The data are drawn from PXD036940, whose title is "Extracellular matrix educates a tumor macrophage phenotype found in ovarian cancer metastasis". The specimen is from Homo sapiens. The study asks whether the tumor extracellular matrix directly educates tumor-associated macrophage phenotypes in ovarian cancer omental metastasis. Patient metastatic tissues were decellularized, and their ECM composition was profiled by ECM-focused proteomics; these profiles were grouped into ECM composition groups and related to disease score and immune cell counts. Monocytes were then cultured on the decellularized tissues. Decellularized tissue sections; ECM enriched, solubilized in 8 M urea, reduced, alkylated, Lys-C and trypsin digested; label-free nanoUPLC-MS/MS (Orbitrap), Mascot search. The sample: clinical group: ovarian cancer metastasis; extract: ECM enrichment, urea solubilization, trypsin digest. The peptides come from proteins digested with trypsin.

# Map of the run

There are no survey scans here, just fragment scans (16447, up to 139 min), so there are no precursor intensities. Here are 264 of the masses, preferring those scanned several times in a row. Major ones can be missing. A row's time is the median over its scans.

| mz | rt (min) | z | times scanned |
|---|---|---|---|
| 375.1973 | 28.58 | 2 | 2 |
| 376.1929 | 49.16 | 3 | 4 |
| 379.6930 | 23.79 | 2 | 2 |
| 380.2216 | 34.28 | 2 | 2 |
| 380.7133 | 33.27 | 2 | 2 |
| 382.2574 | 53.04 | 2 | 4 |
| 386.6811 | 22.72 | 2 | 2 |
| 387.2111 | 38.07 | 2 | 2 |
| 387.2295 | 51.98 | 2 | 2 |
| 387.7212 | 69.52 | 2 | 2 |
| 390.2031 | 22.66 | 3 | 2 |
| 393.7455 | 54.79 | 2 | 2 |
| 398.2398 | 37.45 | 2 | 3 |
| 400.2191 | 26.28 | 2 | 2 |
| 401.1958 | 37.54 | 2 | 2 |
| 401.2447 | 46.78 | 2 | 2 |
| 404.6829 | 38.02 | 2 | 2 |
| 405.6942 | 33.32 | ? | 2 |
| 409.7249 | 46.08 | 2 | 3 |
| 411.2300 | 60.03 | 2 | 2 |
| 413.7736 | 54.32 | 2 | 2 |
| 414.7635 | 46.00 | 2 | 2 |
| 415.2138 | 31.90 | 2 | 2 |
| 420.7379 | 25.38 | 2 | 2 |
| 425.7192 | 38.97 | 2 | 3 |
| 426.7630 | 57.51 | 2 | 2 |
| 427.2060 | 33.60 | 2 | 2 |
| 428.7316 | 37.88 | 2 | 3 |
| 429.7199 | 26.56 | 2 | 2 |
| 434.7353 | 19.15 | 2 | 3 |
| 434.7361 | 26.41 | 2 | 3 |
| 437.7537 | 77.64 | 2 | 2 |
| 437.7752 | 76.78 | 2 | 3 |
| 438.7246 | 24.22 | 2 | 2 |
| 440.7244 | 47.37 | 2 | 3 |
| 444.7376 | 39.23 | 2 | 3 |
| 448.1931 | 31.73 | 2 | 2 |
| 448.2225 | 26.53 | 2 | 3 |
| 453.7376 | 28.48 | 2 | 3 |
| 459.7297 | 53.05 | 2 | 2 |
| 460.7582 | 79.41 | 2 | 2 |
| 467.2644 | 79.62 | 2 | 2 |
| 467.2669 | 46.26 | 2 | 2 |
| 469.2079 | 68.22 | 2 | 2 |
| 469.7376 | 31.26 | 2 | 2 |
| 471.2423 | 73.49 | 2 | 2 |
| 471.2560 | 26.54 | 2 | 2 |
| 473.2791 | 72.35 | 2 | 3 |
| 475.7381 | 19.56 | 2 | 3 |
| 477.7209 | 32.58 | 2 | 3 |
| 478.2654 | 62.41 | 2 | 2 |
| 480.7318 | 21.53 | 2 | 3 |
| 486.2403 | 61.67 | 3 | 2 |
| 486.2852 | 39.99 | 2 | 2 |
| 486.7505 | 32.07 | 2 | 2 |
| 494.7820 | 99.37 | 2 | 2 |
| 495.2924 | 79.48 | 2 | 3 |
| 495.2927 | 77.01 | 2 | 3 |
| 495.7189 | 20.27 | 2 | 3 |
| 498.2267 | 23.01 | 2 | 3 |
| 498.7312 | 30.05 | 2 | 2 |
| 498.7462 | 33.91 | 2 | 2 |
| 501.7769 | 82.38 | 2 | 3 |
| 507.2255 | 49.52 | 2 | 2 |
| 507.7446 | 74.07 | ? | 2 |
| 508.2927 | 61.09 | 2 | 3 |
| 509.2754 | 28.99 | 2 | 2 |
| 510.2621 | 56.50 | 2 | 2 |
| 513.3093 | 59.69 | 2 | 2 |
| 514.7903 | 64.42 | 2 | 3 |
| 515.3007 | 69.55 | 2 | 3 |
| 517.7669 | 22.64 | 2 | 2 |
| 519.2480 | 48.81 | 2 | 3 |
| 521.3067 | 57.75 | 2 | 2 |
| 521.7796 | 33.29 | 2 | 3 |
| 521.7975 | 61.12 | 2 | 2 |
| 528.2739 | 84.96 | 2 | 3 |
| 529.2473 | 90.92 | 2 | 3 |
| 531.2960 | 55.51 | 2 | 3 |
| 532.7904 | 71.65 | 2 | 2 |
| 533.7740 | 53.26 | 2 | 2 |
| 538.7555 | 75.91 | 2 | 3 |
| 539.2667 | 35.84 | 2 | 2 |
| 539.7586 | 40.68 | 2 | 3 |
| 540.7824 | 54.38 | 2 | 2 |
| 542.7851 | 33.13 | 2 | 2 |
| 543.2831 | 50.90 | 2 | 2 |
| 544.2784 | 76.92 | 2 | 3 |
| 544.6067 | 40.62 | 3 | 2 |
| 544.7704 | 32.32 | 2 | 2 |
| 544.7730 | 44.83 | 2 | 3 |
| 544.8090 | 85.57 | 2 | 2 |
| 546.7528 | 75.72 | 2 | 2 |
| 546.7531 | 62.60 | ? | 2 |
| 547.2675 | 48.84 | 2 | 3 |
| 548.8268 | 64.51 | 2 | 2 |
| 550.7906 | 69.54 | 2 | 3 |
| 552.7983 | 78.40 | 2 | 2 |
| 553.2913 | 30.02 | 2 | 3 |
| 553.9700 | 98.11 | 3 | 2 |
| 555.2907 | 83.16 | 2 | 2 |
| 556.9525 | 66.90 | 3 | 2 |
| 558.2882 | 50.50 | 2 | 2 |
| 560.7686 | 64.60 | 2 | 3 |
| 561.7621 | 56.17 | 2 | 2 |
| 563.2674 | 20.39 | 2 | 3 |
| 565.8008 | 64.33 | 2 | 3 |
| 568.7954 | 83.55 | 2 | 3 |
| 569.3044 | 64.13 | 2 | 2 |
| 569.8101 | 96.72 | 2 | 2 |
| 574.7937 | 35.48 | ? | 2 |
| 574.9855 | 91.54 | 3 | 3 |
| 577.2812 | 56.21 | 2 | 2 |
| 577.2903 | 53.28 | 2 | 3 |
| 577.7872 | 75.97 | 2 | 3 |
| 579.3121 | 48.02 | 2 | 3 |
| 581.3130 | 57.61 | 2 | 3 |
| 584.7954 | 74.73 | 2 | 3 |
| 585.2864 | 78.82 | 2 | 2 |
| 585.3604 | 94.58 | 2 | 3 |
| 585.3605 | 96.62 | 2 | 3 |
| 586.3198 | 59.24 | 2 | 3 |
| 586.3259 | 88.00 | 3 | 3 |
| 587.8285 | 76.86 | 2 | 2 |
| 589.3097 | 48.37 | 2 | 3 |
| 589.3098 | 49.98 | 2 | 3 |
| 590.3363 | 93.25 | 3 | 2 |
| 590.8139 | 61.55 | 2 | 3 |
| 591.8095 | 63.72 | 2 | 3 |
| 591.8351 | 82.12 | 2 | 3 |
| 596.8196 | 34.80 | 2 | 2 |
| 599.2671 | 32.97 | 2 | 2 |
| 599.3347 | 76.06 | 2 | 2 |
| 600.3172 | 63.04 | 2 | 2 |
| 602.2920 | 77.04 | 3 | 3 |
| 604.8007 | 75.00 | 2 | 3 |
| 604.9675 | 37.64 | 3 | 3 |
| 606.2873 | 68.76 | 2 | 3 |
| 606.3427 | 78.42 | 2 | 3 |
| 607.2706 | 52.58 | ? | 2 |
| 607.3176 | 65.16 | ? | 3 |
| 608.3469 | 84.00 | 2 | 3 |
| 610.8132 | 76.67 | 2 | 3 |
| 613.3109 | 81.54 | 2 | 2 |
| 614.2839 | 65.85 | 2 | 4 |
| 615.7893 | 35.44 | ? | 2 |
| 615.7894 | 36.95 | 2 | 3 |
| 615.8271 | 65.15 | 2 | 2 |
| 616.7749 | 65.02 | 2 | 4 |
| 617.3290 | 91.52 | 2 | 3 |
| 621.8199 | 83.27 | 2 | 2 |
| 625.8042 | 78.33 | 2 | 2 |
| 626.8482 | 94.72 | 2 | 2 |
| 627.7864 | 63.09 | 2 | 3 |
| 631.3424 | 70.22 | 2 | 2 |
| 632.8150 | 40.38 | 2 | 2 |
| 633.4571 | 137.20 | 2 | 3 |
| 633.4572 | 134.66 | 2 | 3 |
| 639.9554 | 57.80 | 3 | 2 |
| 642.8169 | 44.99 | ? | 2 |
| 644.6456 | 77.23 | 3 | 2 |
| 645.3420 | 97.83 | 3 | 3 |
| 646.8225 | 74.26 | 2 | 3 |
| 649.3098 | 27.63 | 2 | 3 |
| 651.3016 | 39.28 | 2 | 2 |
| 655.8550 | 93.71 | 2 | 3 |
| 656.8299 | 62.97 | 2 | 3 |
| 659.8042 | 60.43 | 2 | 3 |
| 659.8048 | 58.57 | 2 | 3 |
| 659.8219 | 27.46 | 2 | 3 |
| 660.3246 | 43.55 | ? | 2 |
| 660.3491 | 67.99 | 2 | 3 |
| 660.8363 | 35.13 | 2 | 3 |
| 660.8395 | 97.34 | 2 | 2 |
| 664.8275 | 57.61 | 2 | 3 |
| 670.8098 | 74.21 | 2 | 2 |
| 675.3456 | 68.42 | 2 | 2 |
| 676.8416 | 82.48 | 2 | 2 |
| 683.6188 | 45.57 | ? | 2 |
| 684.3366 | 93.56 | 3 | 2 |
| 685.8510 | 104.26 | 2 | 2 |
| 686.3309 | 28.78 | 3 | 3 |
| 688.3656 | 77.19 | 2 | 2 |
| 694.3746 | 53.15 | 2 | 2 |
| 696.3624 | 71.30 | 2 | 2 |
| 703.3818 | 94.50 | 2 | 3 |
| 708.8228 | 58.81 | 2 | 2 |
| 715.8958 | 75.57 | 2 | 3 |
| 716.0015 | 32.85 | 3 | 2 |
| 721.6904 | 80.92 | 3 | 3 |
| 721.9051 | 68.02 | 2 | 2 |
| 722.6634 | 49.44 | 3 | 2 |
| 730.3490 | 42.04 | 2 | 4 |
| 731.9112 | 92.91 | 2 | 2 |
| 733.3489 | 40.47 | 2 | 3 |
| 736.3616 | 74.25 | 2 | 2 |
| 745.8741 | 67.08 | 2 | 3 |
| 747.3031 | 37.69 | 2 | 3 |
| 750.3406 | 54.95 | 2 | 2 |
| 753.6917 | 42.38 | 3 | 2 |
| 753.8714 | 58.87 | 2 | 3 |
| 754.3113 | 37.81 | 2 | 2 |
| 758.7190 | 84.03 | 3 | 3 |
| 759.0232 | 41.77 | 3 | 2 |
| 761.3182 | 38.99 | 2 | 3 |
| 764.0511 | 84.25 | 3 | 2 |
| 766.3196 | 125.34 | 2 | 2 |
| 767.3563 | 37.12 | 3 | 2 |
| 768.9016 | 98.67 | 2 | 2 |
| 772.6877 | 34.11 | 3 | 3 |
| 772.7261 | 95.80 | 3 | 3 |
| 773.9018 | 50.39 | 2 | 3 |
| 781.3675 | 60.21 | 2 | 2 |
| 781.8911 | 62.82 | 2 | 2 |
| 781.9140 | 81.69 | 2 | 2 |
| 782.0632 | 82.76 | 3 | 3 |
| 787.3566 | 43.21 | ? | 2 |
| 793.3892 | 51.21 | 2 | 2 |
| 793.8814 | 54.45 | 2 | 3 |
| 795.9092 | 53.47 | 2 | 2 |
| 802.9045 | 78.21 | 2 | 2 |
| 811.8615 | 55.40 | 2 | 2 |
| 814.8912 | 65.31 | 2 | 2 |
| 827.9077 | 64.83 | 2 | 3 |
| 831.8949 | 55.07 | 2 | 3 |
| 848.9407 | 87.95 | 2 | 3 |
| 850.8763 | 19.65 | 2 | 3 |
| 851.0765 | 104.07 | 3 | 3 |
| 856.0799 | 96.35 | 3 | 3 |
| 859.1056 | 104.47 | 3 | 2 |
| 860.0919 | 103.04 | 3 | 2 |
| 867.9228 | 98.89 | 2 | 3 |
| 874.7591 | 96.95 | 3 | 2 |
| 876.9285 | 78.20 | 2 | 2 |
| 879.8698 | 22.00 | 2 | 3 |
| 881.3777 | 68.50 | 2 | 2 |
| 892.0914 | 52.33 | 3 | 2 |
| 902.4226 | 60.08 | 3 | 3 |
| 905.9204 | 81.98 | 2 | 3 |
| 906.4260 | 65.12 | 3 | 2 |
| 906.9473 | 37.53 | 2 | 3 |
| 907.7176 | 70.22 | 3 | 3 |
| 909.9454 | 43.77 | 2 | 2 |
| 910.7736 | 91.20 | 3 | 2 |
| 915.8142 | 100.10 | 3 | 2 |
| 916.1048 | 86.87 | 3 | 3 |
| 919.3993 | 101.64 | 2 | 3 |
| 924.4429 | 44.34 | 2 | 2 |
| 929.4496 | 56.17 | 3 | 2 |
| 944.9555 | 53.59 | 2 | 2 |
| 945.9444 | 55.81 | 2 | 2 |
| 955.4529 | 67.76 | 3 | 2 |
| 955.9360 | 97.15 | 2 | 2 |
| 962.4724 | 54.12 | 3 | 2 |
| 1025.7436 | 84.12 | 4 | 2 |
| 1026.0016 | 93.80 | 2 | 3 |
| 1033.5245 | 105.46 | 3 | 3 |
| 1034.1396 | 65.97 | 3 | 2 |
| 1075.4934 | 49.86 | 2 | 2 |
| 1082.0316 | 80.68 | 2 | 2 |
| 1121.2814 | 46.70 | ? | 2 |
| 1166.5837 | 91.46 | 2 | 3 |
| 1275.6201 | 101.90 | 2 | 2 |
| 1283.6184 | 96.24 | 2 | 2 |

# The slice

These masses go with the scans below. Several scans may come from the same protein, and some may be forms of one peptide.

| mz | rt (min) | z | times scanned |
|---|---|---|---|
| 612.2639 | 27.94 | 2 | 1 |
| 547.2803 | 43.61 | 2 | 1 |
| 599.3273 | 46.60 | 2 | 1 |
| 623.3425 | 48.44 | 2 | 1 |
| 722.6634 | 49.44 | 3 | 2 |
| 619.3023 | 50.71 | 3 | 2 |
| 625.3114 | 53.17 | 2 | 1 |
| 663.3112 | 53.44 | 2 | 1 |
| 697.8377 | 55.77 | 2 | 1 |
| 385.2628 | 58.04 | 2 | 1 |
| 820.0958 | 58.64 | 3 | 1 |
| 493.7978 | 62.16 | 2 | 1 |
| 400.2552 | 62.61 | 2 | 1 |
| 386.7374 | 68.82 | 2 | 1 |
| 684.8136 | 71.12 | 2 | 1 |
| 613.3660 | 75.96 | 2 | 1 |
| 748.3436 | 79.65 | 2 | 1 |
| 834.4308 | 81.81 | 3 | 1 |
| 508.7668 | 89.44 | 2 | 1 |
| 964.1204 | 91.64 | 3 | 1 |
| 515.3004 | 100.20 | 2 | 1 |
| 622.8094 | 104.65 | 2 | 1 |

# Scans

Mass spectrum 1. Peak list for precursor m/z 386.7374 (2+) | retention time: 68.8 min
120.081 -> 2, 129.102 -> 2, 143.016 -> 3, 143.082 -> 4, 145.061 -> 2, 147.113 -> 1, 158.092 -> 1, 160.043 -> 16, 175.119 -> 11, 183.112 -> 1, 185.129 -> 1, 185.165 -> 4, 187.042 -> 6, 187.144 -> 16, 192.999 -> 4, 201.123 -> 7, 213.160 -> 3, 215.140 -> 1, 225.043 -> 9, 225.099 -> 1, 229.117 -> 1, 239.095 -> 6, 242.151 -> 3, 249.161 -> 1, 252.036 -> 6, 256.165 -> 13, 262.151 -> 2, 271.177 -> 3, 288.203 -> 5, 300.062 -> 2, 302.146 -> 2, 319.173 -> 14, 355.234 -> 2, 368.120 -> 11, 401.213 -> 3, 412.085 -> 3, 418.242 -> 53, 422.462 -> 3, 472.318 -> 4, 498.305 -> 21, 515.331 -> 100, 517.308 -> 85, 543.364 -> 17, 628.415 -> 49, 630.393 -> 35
Peak labels: 175.119 = y1 +R, 262.151 = y2 +S, 319.173 = y3 +G, 418.242 = y4 +V, 517.308 = y5 +V, 630.393 = y6 +I, 143.082 = b1 +(carb)-V, 256.165 = b2 +I, 355.234 = b3 +V, 158.092 = y1-NH3, 302.146 = y3-NH3, 401.213 = y4-NH3, 145.061 = internal GS, 185.165 = internal IV-CO, 213.160 = internal IV
Possible sequences: {"(carb)-VIVVGSR": 0.85, "something unlisted": 0.15}
From: Quinone oxidoreductase (CRYZ, Q08257)

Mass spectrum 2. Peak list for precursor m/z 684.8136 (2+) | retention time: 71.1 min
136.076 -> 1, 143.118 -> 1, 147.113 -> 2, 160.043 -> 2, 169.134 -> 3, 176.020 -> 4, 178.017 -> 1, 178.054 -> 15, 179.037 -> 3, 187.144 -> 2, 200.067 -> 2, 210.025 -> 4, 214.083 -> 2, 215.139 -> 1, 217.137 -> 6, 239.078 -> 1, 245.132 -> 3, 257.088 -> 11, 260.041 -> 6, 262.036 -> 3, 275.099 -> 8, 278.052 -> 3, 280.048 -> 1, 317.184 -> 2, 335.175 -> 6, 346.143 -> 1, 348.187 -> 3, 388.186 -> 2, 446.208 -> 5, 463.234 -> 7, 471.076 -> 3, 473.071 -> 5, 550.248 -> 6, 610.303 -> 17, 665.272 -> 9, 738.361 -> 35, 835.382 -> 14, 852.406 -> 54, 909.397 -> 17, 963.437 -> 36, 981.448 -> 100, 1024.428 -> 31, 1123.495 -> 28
Peak labels: 147.113 = y1 +K, 335.175 = y3 +GM, 463.234 = y4 +Q, 610.303 = y5 +F, 738.361 = y7 +GA, 852.406 = y8 +N, 981.448 = y9 +E, 275.099 = b3 +(carb)-SSG, 388.186 = b4 +I, 446.208 = y4-NH3, 835.382 = y8-NH3, 963.437 = y9-H2O, 200.067 = b2-H2O, 257.088 = b3-H2O
Possible sequences: {"(carb)-SSGIENGAFQGMK": 0.90}
From: Decorin (DCN, P07585)

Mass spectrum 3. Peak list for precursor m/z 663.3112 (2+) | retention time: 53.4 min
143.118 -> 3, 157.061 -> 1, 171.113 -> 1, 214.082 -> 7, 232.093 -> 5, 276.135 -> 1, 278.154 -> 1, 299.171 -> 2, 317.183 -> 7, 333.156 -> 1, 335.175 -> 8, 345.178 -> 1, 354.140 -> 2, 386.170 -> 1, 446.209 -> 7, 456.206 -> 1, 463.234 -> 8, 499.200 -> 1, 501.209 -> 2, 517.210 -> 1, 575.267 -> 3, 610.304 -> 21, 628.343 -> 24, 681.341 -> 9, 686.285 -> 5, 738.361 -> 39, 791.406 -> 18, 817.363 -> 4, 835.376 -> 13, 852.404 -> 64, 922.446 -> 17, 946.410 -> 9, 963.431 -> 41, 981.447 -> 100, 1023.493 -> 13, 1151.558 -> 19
Compared with scan 2, the neutral mass is about 43.00 Da lighter. Shared peaks include scan 2's y3, y4, y5, y7, y8 and y9. Shifted by that mass: scan 2's b3 to 232.093, b4 to 345.178.
Peak labels: 278.154 = y2 +MK, 335.175 = y3 +G, 463.234 = y4 +Q, 610.304 = y5 +F, 681.341 = y6 +A, 738.361 = y7 +G, 852.404 = y8 +N, 981.447 = y9 +E, 1151.558 = y11 +GI, 232.093 = b3 +SSG, 345.178 = b4 +I, 446.209 = y4-NH3, 835.376 = y8-NH3, 963.431 = y9-H2O, 157.061 = b2-H2O, 214.082 = b3-H2O, 456.206 = b5-H2O, 317.183 = a4, 143.118 = internal GI-CO, 171.113 = internal GI, 276.135 = internal FQ, 333.156 = internal FQG
Possible sequences: {"SSGIENGAFQGMK": 0.99}
From: Decorin (DCN, P07585)

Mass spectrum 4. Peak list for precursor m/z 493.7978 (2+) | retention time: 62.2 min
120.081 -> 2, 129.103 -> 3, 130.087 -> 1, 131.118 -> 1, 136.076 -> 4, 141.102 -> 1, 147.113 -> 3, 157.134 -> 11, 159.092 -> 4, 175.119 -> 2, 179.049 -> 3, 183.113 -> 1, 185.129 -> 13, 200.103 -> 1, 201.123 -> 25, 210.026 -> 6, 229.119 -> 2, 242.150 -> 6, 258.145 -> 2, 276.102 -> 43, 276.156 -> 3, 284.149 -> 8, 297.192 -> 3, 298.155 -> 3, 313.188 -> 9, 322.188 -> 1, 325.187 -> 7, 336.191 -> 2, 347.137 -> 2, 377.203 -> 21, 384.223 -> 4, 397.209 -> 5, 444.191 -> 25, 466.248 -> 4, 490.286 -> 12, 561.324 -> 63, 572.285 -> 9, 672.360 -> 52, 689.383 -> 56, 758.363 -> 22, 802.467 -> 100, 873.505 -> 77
Peak labels: 147.113 = y1 +K, 276.156 = y2 +E, 377.203 = y3 +T, 490.286 = y4 +L, 561.324 = y5 +A, 689.383 = y6 +Q, 802.467 = y7 +L, 873.505 = y8 +A, 185.129 = b2 +LA, 129.103 = y1-H2O, 130.087 = y1-NH3, 258.145 = y2-H2O, 672.360 = y6-NH3, 336.191 = y6-H2O²⁺, 157.134 = a2, 200.103 = internal QA, 242.150 = internal LQ, 313.188 = internal ALQ, 384.223 = internal ALQA
Possible sequences: {"LALQALTEK": 0.99}
From: Cytoskeleton-associated protein 4 (CKAP4, Q07065)

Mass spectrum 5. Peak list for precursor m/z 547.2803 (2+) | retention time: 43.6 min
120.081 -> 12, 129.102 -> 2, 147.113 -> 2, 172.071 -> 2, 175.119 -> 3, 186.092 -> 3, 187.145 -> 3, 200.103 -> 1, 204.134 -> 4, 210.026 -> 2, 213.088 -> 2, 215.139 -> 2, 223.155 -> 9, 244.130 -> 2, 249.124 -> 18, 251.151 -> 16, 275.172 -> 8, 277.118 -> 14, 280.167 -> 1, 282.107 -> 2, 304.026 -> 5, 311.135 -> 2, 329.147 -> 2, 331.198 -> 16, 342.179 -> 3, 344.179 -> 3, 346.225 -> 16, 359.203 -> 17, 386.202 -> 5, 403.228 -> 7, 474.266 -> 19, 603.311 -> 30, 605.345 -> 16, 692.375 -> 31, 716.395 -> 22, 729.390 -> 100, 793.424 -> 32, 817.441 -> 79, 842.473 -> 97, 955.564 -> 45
Peak labels: 147.113 = y1 +K, 204.134 = y2 +G, 275.172 = y3 +A, 403.228 = y4 +Q, 474.266 = y5 +A, 603.311 = y6 +Q(deam), 716.395 = y7 +L, 817.441 = y8 +T, 277.118 = b2 +FE, 129.102 = y1-H2O, 386.202 = y4-NH3, 249.124 = a2, 329.147 = internal Q(deam)AQ, 120.081 = imm F
Possible sequences: {"FETLQ(deam)AQAGK": 0.99}
From: Keratin, type II cytoskeletal 7 (KRT7, P08729) (or a close relative)

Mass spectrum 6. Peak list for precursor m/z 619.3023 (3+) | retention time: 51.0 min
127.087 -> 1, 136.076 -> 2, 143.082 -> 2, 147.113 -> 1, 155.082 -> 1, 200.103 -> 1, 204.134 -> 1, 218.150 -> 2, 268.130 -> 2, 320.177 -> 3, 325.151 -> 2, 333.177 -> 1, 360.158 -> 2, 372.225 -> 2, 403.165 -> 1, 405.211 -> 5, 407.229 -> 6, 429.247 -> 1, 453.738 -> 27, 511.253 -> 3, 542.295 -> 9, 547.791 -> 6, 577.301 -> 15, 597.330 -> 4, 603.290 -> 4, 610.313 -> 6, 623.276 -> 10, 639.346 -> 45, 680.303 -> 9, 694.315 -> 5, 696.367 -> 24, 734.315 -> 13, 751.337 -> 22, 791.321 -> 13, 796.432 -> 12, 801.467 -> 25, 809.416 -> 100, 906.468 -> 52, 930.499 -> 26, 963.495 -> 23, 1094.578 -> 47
Peak labels: 147.113 = y1 +K, 204.134 = y2 +G, 542.295 = y6, 639.346 = y7 +P, 320.177 = y7²⁺, 696.367 = y8 +G, 809.416 = y9 +P(ox), 405.211 = y9²⁺, 906.468 = y10 +P, 453.738 = y10²⁺, 963.495 = y11 +G, 511.253 = b6, 127.087 = internal GP-CO, 155.082 = internal GP, 268.130 = internal GPP(ox), 325.151 = internal GPP(ox)G
Possible sequences: {"VGPP(ox)GSNGNPGPP(ox)GPPGPSGK": 0.30, "something unlisted": 0.70}
From: Collagen alpha-1(II) chain (COL2A1, P02458), if the peptide is right

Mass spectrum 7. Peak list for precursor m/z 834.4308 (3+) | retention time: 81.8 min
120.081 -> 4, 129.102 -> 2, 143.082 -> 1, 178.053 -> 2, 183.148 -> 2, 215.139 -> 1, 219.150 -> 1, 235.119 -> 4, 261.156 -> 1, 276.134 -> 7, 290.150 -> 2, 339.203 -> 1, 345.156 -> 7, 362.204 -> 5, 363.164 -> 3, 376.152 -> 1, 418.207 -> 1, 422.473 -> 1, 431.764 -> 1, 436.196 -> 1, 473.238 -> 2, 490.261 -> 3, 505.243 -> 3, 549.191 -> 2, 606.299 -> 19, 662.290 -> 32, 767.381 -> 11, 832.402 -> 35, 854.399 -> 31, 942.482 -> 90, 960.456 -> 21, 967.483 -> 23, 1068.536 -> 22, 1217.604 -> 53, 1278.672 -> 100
Peak labels: 261.156 = y2 +NK, 362.204 = y3 +T, 490.261 = y4 +Q, 767.381 = y6 +NY, 854.399 = y7 +S, 967.483 = y8 +L, 1068.536 = y9 +T, 1278.672 = y11 +PL, 942.482 = y16²⁺, 143.082 = b1 +(carb)-V, 290.150 = b2 +F, 418.207 = b3 +Q, 505.243 = b4 +S, 129.102 = y1-H2O, 473.238 = y4-NH3, 215.139 = internal LT, 235.119 = internal PH, 276.134 = internal FQ, 345.156 = internal FQS-H2O, 363.164 = internal FQS, 606.299 = internal PHENK, 120.081 = imm F
Possible sequences: {"(carb)-VFQSLPHENKPLTLSNYQTNK": 0.85, "something unlisted": 0.15}
From: Cystatin-B (CSTB, P04080)

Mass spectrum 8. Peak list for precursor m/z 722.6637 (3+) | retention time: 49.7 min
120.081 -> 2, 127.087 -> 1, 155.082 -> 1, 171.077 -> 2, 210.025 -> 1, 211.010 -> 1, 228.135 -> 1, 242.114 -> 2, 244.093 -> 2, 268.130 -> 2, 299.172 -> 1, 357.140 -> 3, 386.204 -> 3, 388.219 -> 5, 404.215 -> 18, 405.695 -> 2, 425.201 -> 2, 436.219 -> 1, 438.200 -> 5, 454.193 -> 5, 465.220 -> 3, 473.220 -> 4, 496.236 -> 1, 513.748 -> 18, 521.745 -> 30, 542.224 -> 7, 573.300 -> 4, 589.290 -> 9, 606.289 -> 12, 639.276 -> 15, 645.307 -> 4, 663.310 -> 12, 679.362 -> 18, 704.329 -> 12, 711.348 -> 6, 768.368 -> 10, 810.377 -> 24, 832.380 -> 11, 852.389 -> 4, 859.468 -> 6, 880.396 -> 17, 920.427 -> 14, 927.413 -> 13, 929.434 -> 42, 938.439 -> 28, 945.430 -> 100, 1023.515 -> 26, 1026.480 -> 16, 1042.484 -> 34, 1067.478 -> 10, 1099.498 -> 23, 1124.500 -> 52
Peak labels: 388.219 = y4, 573.300 = y6 +GQ, 929.434 = y10, 465.220 = y10²⁺, 1042.484 = y11 +P(ox), 521.745 = y11²⁺, 1099.498 = y12 +G, 357.140 = b4, 454.193 = b5 +P, 1067.478 = b12, 1124.500 = b13 +G, 242.114 = internal AGP(ox), 244.093 = internal GAD, 268.130 = internal P(ox)GP, 436.219 = internal PP(ox)GPA, 438.200 = internal P(ox)GPP(ox)G, 542.224 = internal P(ox)GADGQ, 120.081 = imm F
Possible sequences: {"GEP(ox)GPP(ox)GPAGFAGP(ox)P(ox)GADGQP(ox)GAK": 0.35, "something unlisted": 0.65}
From: Collagen alpha-1(I) chain (COL1A1, P02452), if the peptide is right

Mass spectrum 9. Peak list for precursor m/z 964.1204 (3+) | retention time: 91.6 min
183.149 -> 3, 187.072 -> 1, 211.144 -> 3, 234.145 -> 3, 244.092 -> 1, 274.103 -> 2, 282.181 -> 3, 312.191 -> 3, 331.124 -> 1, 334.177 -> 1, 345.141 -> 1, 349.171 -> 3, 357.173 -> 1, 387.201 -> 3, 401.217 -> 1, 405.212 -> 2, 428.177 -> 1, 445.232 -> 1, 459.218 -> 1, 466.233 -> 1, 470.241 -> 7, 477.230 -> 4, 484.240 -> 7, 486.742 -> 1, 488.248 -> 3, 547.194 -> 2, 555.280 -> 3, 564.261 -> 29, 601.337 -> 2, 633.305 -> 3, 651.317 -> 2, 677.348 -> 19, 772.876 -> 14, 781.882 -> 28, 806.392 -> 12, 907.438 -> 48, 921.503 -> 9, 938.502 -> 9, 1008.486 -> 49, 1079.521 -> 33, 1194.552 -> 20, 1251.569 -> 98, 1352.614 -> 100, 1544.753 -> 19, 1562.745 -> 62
Peak labels: 234.145 = y2 +SK, 349.171 = y3 +D, 477.230 = y4 +Q, 564.261 = y5 +S, 677.348 = y6 +L, 806.392 = y7 +E, 907.438 = y8 +T, 1008.486 = y9 +T, 1079.521 = y10 +A, 1194.552 = y11 +D, 1251.569 = y12 +G, 1352.614 = y13 +T, 1562.745 = y15 +PL, 781.882 = y15²⁺, 459.218 = y4-H2O, 1544.753 = y15-H2O, 772.876 = y15-H2O²⁺, 282.181 = b3-H2O, 601.337 = b6-H2O, 183.149 = internal PL-CO, 187.072 = internal GE, 211.144 = internal PL, 244.092 = internal QD, 274.103 = internal SGE, 312.191 = internal PLT, 331.124 = internal SQD, 334.177 = internal SVF, 345.141 = internal TGDA, 405.212 = internal SVFA, 445.232 = internal TTEL, 484.240 = internal PLTGD, 555.280 = internal PLTGDA
Possible sequences: {"ISVFATYSSGEGEPLTGDATTELSQDSK": 0.90}
From: Collagen alpha-1(XII) chain (COL12A1, Q99715)

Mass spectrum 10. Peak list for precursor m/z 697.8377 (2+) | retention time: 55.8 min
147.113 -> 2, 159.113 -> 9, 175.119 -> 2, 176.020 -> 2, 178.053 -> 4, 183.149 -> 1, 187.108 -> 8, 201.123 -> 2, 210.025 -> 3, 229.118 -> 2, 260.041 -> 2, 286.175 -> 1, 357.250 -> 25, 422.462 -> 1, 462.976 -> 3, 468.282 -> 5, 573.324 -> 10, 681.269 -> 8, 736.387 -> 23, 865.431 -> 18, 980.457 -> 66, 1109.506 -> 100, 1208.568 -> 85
Peak labels: 147.113 = y1 +K, 357.250 = y3 +PL, 573.324 = y5 +SE, 736.387 = y6 +Y, 865.431 = y7 +E, 980.457 = y8 +D, 1109.506 = y9 +E, 1208.568 = y10 +V, 187.108 = b2 +SV, 286.175 = b3 +V, 468.282 = y4-H2O, 159.113 = a2, 201.123 = internal VE-CO, 229.118 = internal VE
Possible sequences: {"SVVEDEYSEPLK": 0.99}
From: Collagen alpha-1(XII) chain (COL12A1, Q99715)

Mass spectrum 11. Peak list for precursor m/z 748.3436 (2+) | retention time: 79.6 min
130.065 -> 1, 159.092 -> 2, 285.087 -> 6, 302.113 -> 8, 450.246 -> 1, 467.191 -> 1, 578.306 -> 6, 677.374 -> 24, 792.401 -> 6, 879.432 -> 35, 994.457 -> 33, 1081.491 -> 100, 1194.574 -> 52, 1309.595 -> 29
Peak labels: 450.246 = y3 +QFR, 578.306 = y4 +Q, 677.374 = y5 +V, 792.401 = y6 +D, 879.432 = y7 +S, 994.457 = y8 +D, 1081.491 = y9 +S, 1194.574 = y10 +I, 1309.595 = y11 +D, 302.113 = b2 +WD, 159.092 = imm W
Possible sequences: {"WDISDSDVQQFR": 0.99}
From: Collagen alpha-1(XIV) chain (COL14A1, Q05707)

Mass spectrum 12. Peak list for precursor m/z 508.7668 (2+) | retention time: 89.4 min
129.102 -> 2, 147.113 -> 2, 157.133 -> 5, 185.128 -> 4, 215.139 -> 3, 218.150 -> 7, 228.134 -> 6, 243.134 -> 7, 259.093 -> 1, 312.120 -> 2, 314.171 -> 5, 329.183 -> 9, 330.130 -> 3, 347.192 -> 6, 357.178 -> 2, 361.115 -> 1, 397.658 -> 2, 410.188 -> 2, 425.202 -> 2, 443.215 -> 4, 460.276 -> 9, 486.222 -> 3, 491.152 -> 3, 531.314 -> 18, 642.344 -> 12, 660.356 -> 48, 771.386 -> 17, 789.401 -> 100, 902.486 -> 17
Peak labels: 147.113 = y1 +K, 218.150 = y2 +A, 347.192 = y3 +E, 460.276 = y4 +L, 531.314 = y5 +A, 660.356 = y6 +E, 789.401 = y7 +E, 902.486 = y8 +L, 228.134 = b2 +(carb)-AL, 357.178 = b3 +E, 486.222 = b4 +E, 129.102 = y1-H2O, 642.344 = y6-H2O, 771.386 = y7-H2O, 329.183 = a3, 157.133 = internal AL-CO, 185.128 = internal AL, 215.139 = internal LE-CO, 243.134 = internal LE, 259.093 = internal EE, 312.120 = internal EEA-H2O, 314.171 = internal EAL, 330.130 = internal EEA, 443.215 = internal LEEA
Possible sequences: {"(carb)-ALEEALEAK": 0.85, "something unlisted": 0.15}
From: Myosin-11 (MYH11, P35749) (or a close relative)

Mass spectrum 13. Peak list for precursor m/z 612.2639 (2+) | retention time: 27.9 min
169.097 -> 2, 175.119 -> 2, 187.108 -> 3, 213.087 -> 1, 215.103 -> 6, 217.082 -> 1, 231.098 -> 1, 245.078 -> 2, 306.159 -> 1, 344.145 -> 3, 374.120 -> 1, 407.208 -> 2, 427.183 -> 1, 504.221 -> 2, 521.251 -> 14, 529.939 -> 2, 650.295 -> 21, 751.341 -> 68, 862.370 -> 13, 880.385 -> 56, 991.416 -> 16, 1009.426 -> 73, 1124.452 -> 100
Peak labels: 175.119 = y1 +R, 306.159 = y2 +M, 407.208 = y3 +T, 521.251 = y4 +N, 650.295 = y5 +E, 751.341 = y6 +T, 880.385 = y7 +E, 1009.426 = y8 +E, 1124.452 = y9 +D, 215.103 = b2 +VD, 344.145 = b3 +E, 504.221 = y4-NH3, 862.370 = y7-H2O, 991.416 = y8-H2O, 187.108 = a2, 213.087 = internal ET-H2O, 217.082 = internal DE-CO, 231.098 = internal ET, 245.078 = internal DE, 374.120 = internal DEE
Possible sequences: {"VDEETENTMR": 0.99}
From: Collagen alpha-1(XII) chain (COL12A1, Q99715)

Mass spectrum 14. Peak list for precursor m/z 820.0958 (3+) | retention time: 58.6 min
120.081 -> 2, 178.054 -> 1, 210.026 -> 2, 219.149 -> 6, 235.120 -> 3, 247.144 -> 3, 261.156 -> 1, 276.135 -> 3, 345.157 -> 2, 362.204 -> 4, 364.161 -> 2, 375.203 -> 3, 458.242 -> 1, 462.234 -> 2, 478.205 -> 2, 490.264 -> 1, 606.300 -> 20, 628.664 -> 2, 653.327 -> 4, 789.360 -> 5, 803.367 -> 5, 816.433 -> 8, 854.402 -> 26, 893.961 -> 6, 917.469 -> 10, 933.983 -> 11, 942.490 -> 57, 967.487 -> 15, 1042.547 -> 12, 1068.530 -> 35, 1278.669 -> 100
Compared with scan 7, this peptide measures about 43.01 Da lighter. Recurring here: scan 7's y2, y3, y4, y7, y8, y9, y11 and y16²⁺. Moved by the same mass: scan 7's b2 to 247.144, b3 to 375.203, b4 to 462.234.
Peak labels: 261.156 = y2 +NK, 362.204 = y3 +T, 490.264 = y4 +Q, 653.327 = y5 +Y, 854.402 = y7 +SN, 967.487 = y8 +L, 1068.530 = y9 +T, 1278.669 = y11 +PL, 893.961 = y15²⁺, 942.490 = y16²⁺ +P, 1042.547 = y18²⁺ +SL, 247.144 = b2 +VF, 375.203 = b3 +Q, 462.234 = b4 +S, 816.433 = y14-H2O²⁺, 933.983 = y16-NH3²⁺, 219.149 = a2, 235.120 = internal PH, 276.135 = internal FQ, 364.161 = internal PHE, 478.205 = internal PHEN, 606.300 = internal PHENK, 120.081 = imm F
Possible sequences: {"VFQSLPHENKPLTLSNYQTNK": 0.99}
From: Cystatin-B (CSTB, P04080)

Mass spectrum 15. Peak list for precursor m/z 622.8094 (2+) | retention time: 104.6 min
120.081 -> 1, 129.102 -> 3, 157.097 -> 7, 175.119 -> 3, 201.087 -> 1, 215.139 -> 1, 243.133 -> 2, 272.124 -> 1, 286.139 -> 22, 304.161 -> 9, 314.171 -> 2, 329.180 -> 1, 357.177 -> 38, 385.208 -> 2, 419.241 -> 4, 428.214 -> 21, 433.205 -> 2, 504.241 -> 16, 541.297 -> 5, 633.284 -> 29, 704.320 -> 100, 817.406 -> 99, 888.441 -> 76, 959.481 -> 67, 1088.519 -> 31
Peak labels: 175.119 = y1 +R, 304.161 = y2 +E, 433.205 = y3 +E, 504.241 = y4 +A, 633.284 = y5 +E, 704.320 = y6 +A, 817.406 = y7 +I, 888.441 = y8 +A, 959.481 = y9 +A, 1088.519 = y10 +E, 157.097 = b1 +(carb)-L, 286.139 = b2 +E, 357.177 = b3 +A, 428.214 = b4 +A, 541.297 = b5 +I, 129.102 = a1, 329.180 = a3, 201.087 = internal EA, 272.124 = internal EAA, 314.171 = internal IAE, 385.208 = internal EAAI
Possible sequences: {"(carb)-LEAAIAEAEER": 0.90}
From: Keratin, type II cytoskeletal 7 (KRT7, P08729) (or a close relative)

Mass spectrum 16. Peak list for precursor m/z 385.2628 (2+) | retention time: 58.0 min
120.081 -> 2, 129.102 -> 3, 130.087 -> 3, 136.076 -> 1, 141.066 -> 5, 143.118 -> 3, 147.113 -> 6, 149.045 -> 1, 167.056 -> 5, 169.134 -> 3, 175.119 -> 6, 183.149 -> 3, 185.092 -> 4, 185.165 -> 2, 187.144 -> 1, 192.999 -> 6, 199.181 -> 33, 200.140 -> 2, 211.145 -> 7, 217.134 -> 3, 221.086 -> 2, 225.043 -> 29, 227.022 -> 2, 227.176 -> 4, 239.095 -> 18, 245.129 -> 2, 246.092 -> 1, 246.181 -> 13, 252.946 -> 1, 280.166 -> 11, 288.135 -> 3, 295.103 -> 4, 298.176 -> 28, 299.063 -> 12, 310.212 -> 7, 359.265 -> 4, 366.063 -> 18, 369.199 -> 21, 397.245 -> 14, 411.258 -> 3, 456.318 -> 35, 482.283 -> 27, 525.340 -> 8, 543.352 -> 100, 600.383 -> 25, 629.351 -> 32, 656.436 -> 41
Peak labels: 147.113 = y1 +K, 246.181 = y2 +V, 359.265 = y3 +L, 456.318 = y4 +P, 543.352 = y5 +S, 656.436 = y6 +L, 227.176 = b2 +LL, 411.258 = b4 +SP, 129.102 = y1-H2O, 130.087 = y1-NH3, 525.340 = y5-H2O, 199.181 = a2, 183.149 = internal PL-CO, 185.092 = internal SP, 211.145 = internal PL, 280.166 = internal LSP-H2O, 298.176 = internal LSP, 310.212 = internal PLV, 397.245 = internal SPLV
Possible sequences: {"LLSPLVK": 0.45, "ILSPLVK": 0.45, "LIPSLVK": 0.05}
From: Phosphopantothenate--cysteine ligase (PPCS, Q9HAB8) (or a close relative)

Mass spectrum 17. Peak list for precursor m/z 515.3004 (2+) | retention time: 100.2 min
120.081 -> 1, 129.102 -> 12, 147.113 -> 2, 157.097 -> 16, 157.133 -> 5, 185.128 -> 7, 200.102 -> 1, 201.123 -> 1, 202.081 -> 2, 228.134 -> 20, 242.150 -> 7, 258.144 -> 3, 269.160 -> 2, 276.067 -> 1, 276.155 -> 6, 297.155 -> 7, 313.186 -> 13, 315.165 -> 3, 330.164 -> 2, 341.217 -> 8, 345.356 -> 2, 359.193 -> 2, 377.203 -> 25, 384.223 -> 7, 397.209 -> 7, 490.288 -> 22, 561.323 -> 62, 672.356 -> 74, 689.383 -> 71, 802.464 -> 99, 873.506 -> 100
Compared with scan 4, this peptide measures about 43.01 Da heavier. The peaks in common include scan 4's y1, y2, y3, y4, y5, y6, y7 and y8. Moved by the same mass: that scan's b2 to 228.134.
Peak labels: 147.113 = y1 +K, 276.155 = y2 +E, 377.203 = y3 +T, 490.288 = y4 +L, 561.323 = y5 +A, 689.383 = y6 +Q, 802.464 = y7 +L, 873.506 = y8 +A, 157.097 = b1 +(carb)-L, 228.134 = b2 +A, 341.217 = b3 +L, 258.144 = y2-H2O, 359.193 = y3-H2O, 672.356 = y6-NH3, 129.102 = a1, 157.133 = internal AL-CO, 185.128 = internal AL, 200.102 = internal QA, 242.150 = internal LQ, 313.186 = internal ALQ, 384.223 = internal ALQA
Possible sequences: {"(carb)-LALQALTEK": 0.85, "something unlisted": 0.15}
From: Cytoskeleton-associated protein 4 (CKAP4, Q07065)

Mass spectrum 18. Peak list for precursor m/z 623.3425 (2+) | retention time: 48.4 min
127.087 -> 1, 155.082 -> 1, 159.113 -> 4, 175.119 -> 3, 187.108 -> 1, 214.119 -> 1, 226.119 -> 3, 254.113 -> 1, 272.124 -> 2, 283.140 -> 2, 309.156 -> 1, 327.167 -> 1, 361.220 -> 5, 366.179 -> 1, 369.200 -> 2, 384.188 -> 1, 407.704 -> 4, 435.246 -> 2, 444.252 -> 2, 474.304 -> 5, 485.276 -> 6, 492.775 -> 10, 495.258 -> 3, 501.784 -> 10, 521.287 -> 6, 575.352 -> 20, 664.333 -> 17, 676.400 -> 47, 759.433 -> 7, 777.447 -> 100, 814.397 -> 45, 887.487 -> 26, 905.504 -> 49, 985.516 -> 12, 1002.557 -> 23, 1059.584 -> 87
Peak labels: 175.119 = y1 +R, 361.220 = y3 +SV, 474.304 = y4 +L, 575.352 = y5 +T, 676.400 = y6 +T, 777.447 = y7 +T, 905.504 = y8 +Q, 1002.557 = y9 +P, 501.784 = y9²⁺, 1059.584 = y10 +G, 187.108 = b2 +SV, 759.433 = y7-H2O, 887.487 = y8-H2O, 444.252 = y8-H2O²⁺, 492.775 = y9-H2O²⁺, 521.287 = y10-H2O²⁺, 226.119 = b3-H2O, 159.113 = a2, 127.087 = internal GP-CO, 155.082 = internal GP, 283.140 = internal GPQ, 309.156 = internal PQT-H2O, 327.167 = internal PQT, 384.188 = internal GPQT
Possible sequences: {"SVGPQTTTLSVR": 0.99}
From: Collagen alpha-1(XII) chain (COL12A1, Q99715)

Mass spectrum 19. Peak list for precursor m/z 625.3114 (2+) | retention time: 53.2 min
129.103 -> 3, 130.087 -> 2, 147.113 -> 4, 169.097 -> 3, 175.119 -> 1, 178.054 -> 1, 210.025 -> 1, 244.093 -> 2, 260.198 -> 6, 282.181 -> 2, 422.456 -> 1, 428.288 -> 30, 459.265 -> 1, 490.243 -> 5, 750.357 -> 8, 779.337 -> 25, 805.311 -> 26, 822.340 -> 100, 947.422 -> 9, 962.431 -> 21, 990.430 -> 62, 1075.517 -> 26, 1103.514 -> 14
Peak labels: 147.113 = y1 +K, 260.198 = y2 +I, 428.288 = y4 +PA, 459.265 = y8²⁺, 822.340 = b7, 990.430 = b9 +PA, 1103.514 = b10 +I, 129.103 = y1-H2O, 130.087 = y1-NH3, 805.311 = b7-NH3, 962.431 = a9, 1075.517 = a10, 169.097 = internal PA, 282.181 = internal PAI, 490.243 = internal DAFR
Possible sequences: {"(carb)-SSDAFRDPAIK": 0.35, "something unlisted": 0.65}
From: Collagen alpha-1(XII) chain (COL12A1, Q99715), if the peptide is right

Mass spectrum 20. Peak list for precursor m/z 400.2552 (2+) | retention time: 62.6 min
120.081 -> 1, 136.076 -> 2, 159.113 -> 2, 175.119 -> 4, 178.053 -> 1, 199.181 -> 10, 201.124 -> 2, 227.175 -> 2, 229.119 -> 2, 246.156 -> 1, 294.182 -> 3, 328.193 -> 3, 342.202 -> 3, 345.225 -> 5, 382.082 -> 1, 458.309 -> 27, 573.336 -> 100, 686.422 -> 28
Peak labels: 175.119 = y1 +R, 246.156 = y2 +A, 345.225 = y3 +V, 458.309 = y4 +I, 573.336 = y5 +D, 686.422 = y6 +L, 227.175 = b2 +LL, 342.202 = b3 +D, 199.181 = a2, 201.124 = internal LD-CO, 229.119 = internal LD
Possible sequences: {"LLDIVAR": 0.99}
From: Heat shock protein 75 kDa, mitochondrial (TRAP1, Q12931)

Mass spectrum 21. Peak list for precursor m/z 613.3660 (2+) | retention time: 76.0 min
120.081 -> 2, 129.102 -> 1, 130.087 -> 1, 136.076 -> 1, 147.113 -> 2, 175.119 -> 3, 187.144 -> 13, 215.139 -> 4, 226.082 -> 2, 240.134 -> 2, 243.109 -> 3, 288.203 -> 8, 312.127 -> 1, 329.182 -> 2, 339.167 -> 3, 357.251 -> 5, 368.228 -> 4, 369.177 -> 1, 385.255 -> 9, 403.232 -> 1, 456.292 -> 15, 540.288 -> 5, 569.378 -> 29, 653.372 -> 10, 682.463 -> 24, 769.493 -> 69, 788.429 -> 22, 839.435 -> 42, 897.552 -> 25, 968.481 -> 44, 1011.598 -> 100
Peak labels: 175.119 = y1 +R, 288.203 = y2 +L, 385.255 = y3 +P, 456.292 = y4 +A, 569.378 = y5 +L, 682.463 = y6 +L, 769.493 = y7 +S, 897.552 = y8 +Q, 1011.598 = y9 +N, 215.139 = b2 +TI, 329.182 = b3 +N, 368.228 = y3-NH3, 187.144 = a2, 243.109 = internal NQ
Possible sequences: {"TINQSLLAPLR": 0.99}
From: Keratin, type II cytoskeletal 7 (KRT7, P08729) (or a close relative)

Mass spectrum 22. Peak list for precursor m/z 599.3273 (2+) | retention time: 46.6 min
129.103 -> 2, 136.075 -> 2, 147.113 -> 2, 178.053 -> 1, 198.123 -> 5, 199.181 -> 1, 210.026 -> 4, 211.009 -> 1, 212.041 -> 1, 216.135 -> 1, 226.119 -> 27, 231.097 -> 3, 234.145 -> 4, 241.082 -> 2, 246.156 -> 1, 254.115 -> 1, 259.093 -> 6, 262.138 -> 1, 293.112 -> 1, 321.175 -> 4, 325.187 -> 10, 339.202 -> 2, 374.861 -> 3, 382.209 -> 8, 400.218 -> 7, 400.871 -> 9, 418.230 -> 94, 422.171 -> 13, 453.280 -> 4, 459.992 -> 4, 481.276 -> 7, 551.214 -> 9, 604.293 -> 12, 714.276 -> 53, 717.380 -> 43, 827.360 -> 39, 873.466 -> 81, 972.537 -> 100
Peak labels: 147.113 = y1 +K, 234.145 = y2 +S, 321.175 = y3 +S, 418.230 = y4 +P, 604.293 = y6 +AD, 717.380 = y7 +I, 873.466 = y9 +GV, 972.537 = y10 +V, 226.119 = b2 +PQ, 325.187 = b3 +V, 382.209 = b4 +G, 481.276 = b5 +V, 129.103 = y1-H2O, 216.135 = y2-H2O, 400.218 = y4-H2O, 198.123 = a2, 453.280 = a5
Possible sequences: {"PQVGVIADPSSK": 0.99}
From: Collagen alpha-1(XII) chain (COL12A1, Q99715)

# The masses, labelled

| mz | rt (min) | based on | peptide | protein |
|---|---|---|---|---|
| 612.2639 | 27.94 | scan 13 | VDEETENTMR | COL12A1 |
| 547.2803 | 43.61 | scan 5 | FETLQ(deam)AQAGK | KRT7 (or a close relative) |
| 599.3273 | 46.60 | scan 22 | PQVGVIADPSSK | COL12A1 |
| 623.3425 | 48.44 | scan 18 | SVGPQTTTLSVR | COL12A1 |
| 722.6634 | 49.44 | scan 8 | GEP(ox)GPP(ox)GPAGFAGP(ox)P(ox)GADGQP(ox)GAK (only a guess) | COL1A1, if the peptide is right |
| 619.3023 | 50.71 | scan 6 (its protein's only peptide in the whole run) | VGPP(ox)GSNGNPGPP(ox)GPPGPSGK (only a guess) | COL2A1, if the peptide is right (rests on one peptide) |
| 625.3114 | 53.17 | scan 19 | (carb)-SSDAFRDPAIK (only a guess) | COL12A1, if the peptide is right |
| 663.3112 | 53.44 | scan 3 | SSGIENGAFQGMK | DCN |
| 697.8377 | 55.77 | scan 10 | SVVEDEYSEPLK | COL12A1 |
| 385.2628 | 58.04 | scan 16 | LLSPLVK (I or L uncertain) | PPCS (or a close relative) |
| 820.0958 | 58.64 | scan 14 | VFQSLPHENKPLTLSNYQTNK | CSTB |
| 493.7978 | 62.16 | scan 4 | LALQALTEK | CKAP4 |
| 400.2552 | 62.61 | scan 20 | LLDIVAR | TRAP1 |
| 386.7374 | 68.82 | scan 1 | (carb)-VIVVGSR | CRYZ |
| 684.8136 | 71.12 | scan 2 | (carb)-SSGIENGAFQGMK | DCN |
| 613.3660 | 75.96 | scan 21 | TINQSLLAPLR | KRT7 (or a close relative) |
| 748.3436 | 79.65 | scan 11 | WDISDSDVQQFR | COL14A1 |
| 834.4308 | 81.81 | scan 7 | (carb)-VFQSLPHENKPLTLSNYQTNK | CSTB |
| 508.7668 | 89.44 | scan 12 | (carb)-ALEEALEAK | MYH11 (or a close relative) |
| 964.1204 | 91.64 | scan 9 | ISVFATYSSGEGEPLTGDATTELSQDSK | COL12A1 |
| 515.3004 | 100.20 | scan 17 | (carb)-LALQALTEK | CKAP4 |
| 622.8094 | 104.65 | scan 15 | (carb)-LEAAIAEAEER | KRT7 (or a close relative) |

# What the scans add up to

- Scans 5, 15 and 21: 3 peptides of Keratin, type II cytoskeletal 7 (KRT7, P08729). These scans cover residues 67-77, 287-296 and 332-342 of its 469 residues.
- Scans 9, 10, 13, 18 and 22: 5 peptides of Collagen alpha-1(XII) chain (COL12A1, Q99715). These scans cover residues 381-392, 973-1000, 1004-1013, 1456-1467 and 2606-2617 of its 3063 residues. Scan 19 may belong here too.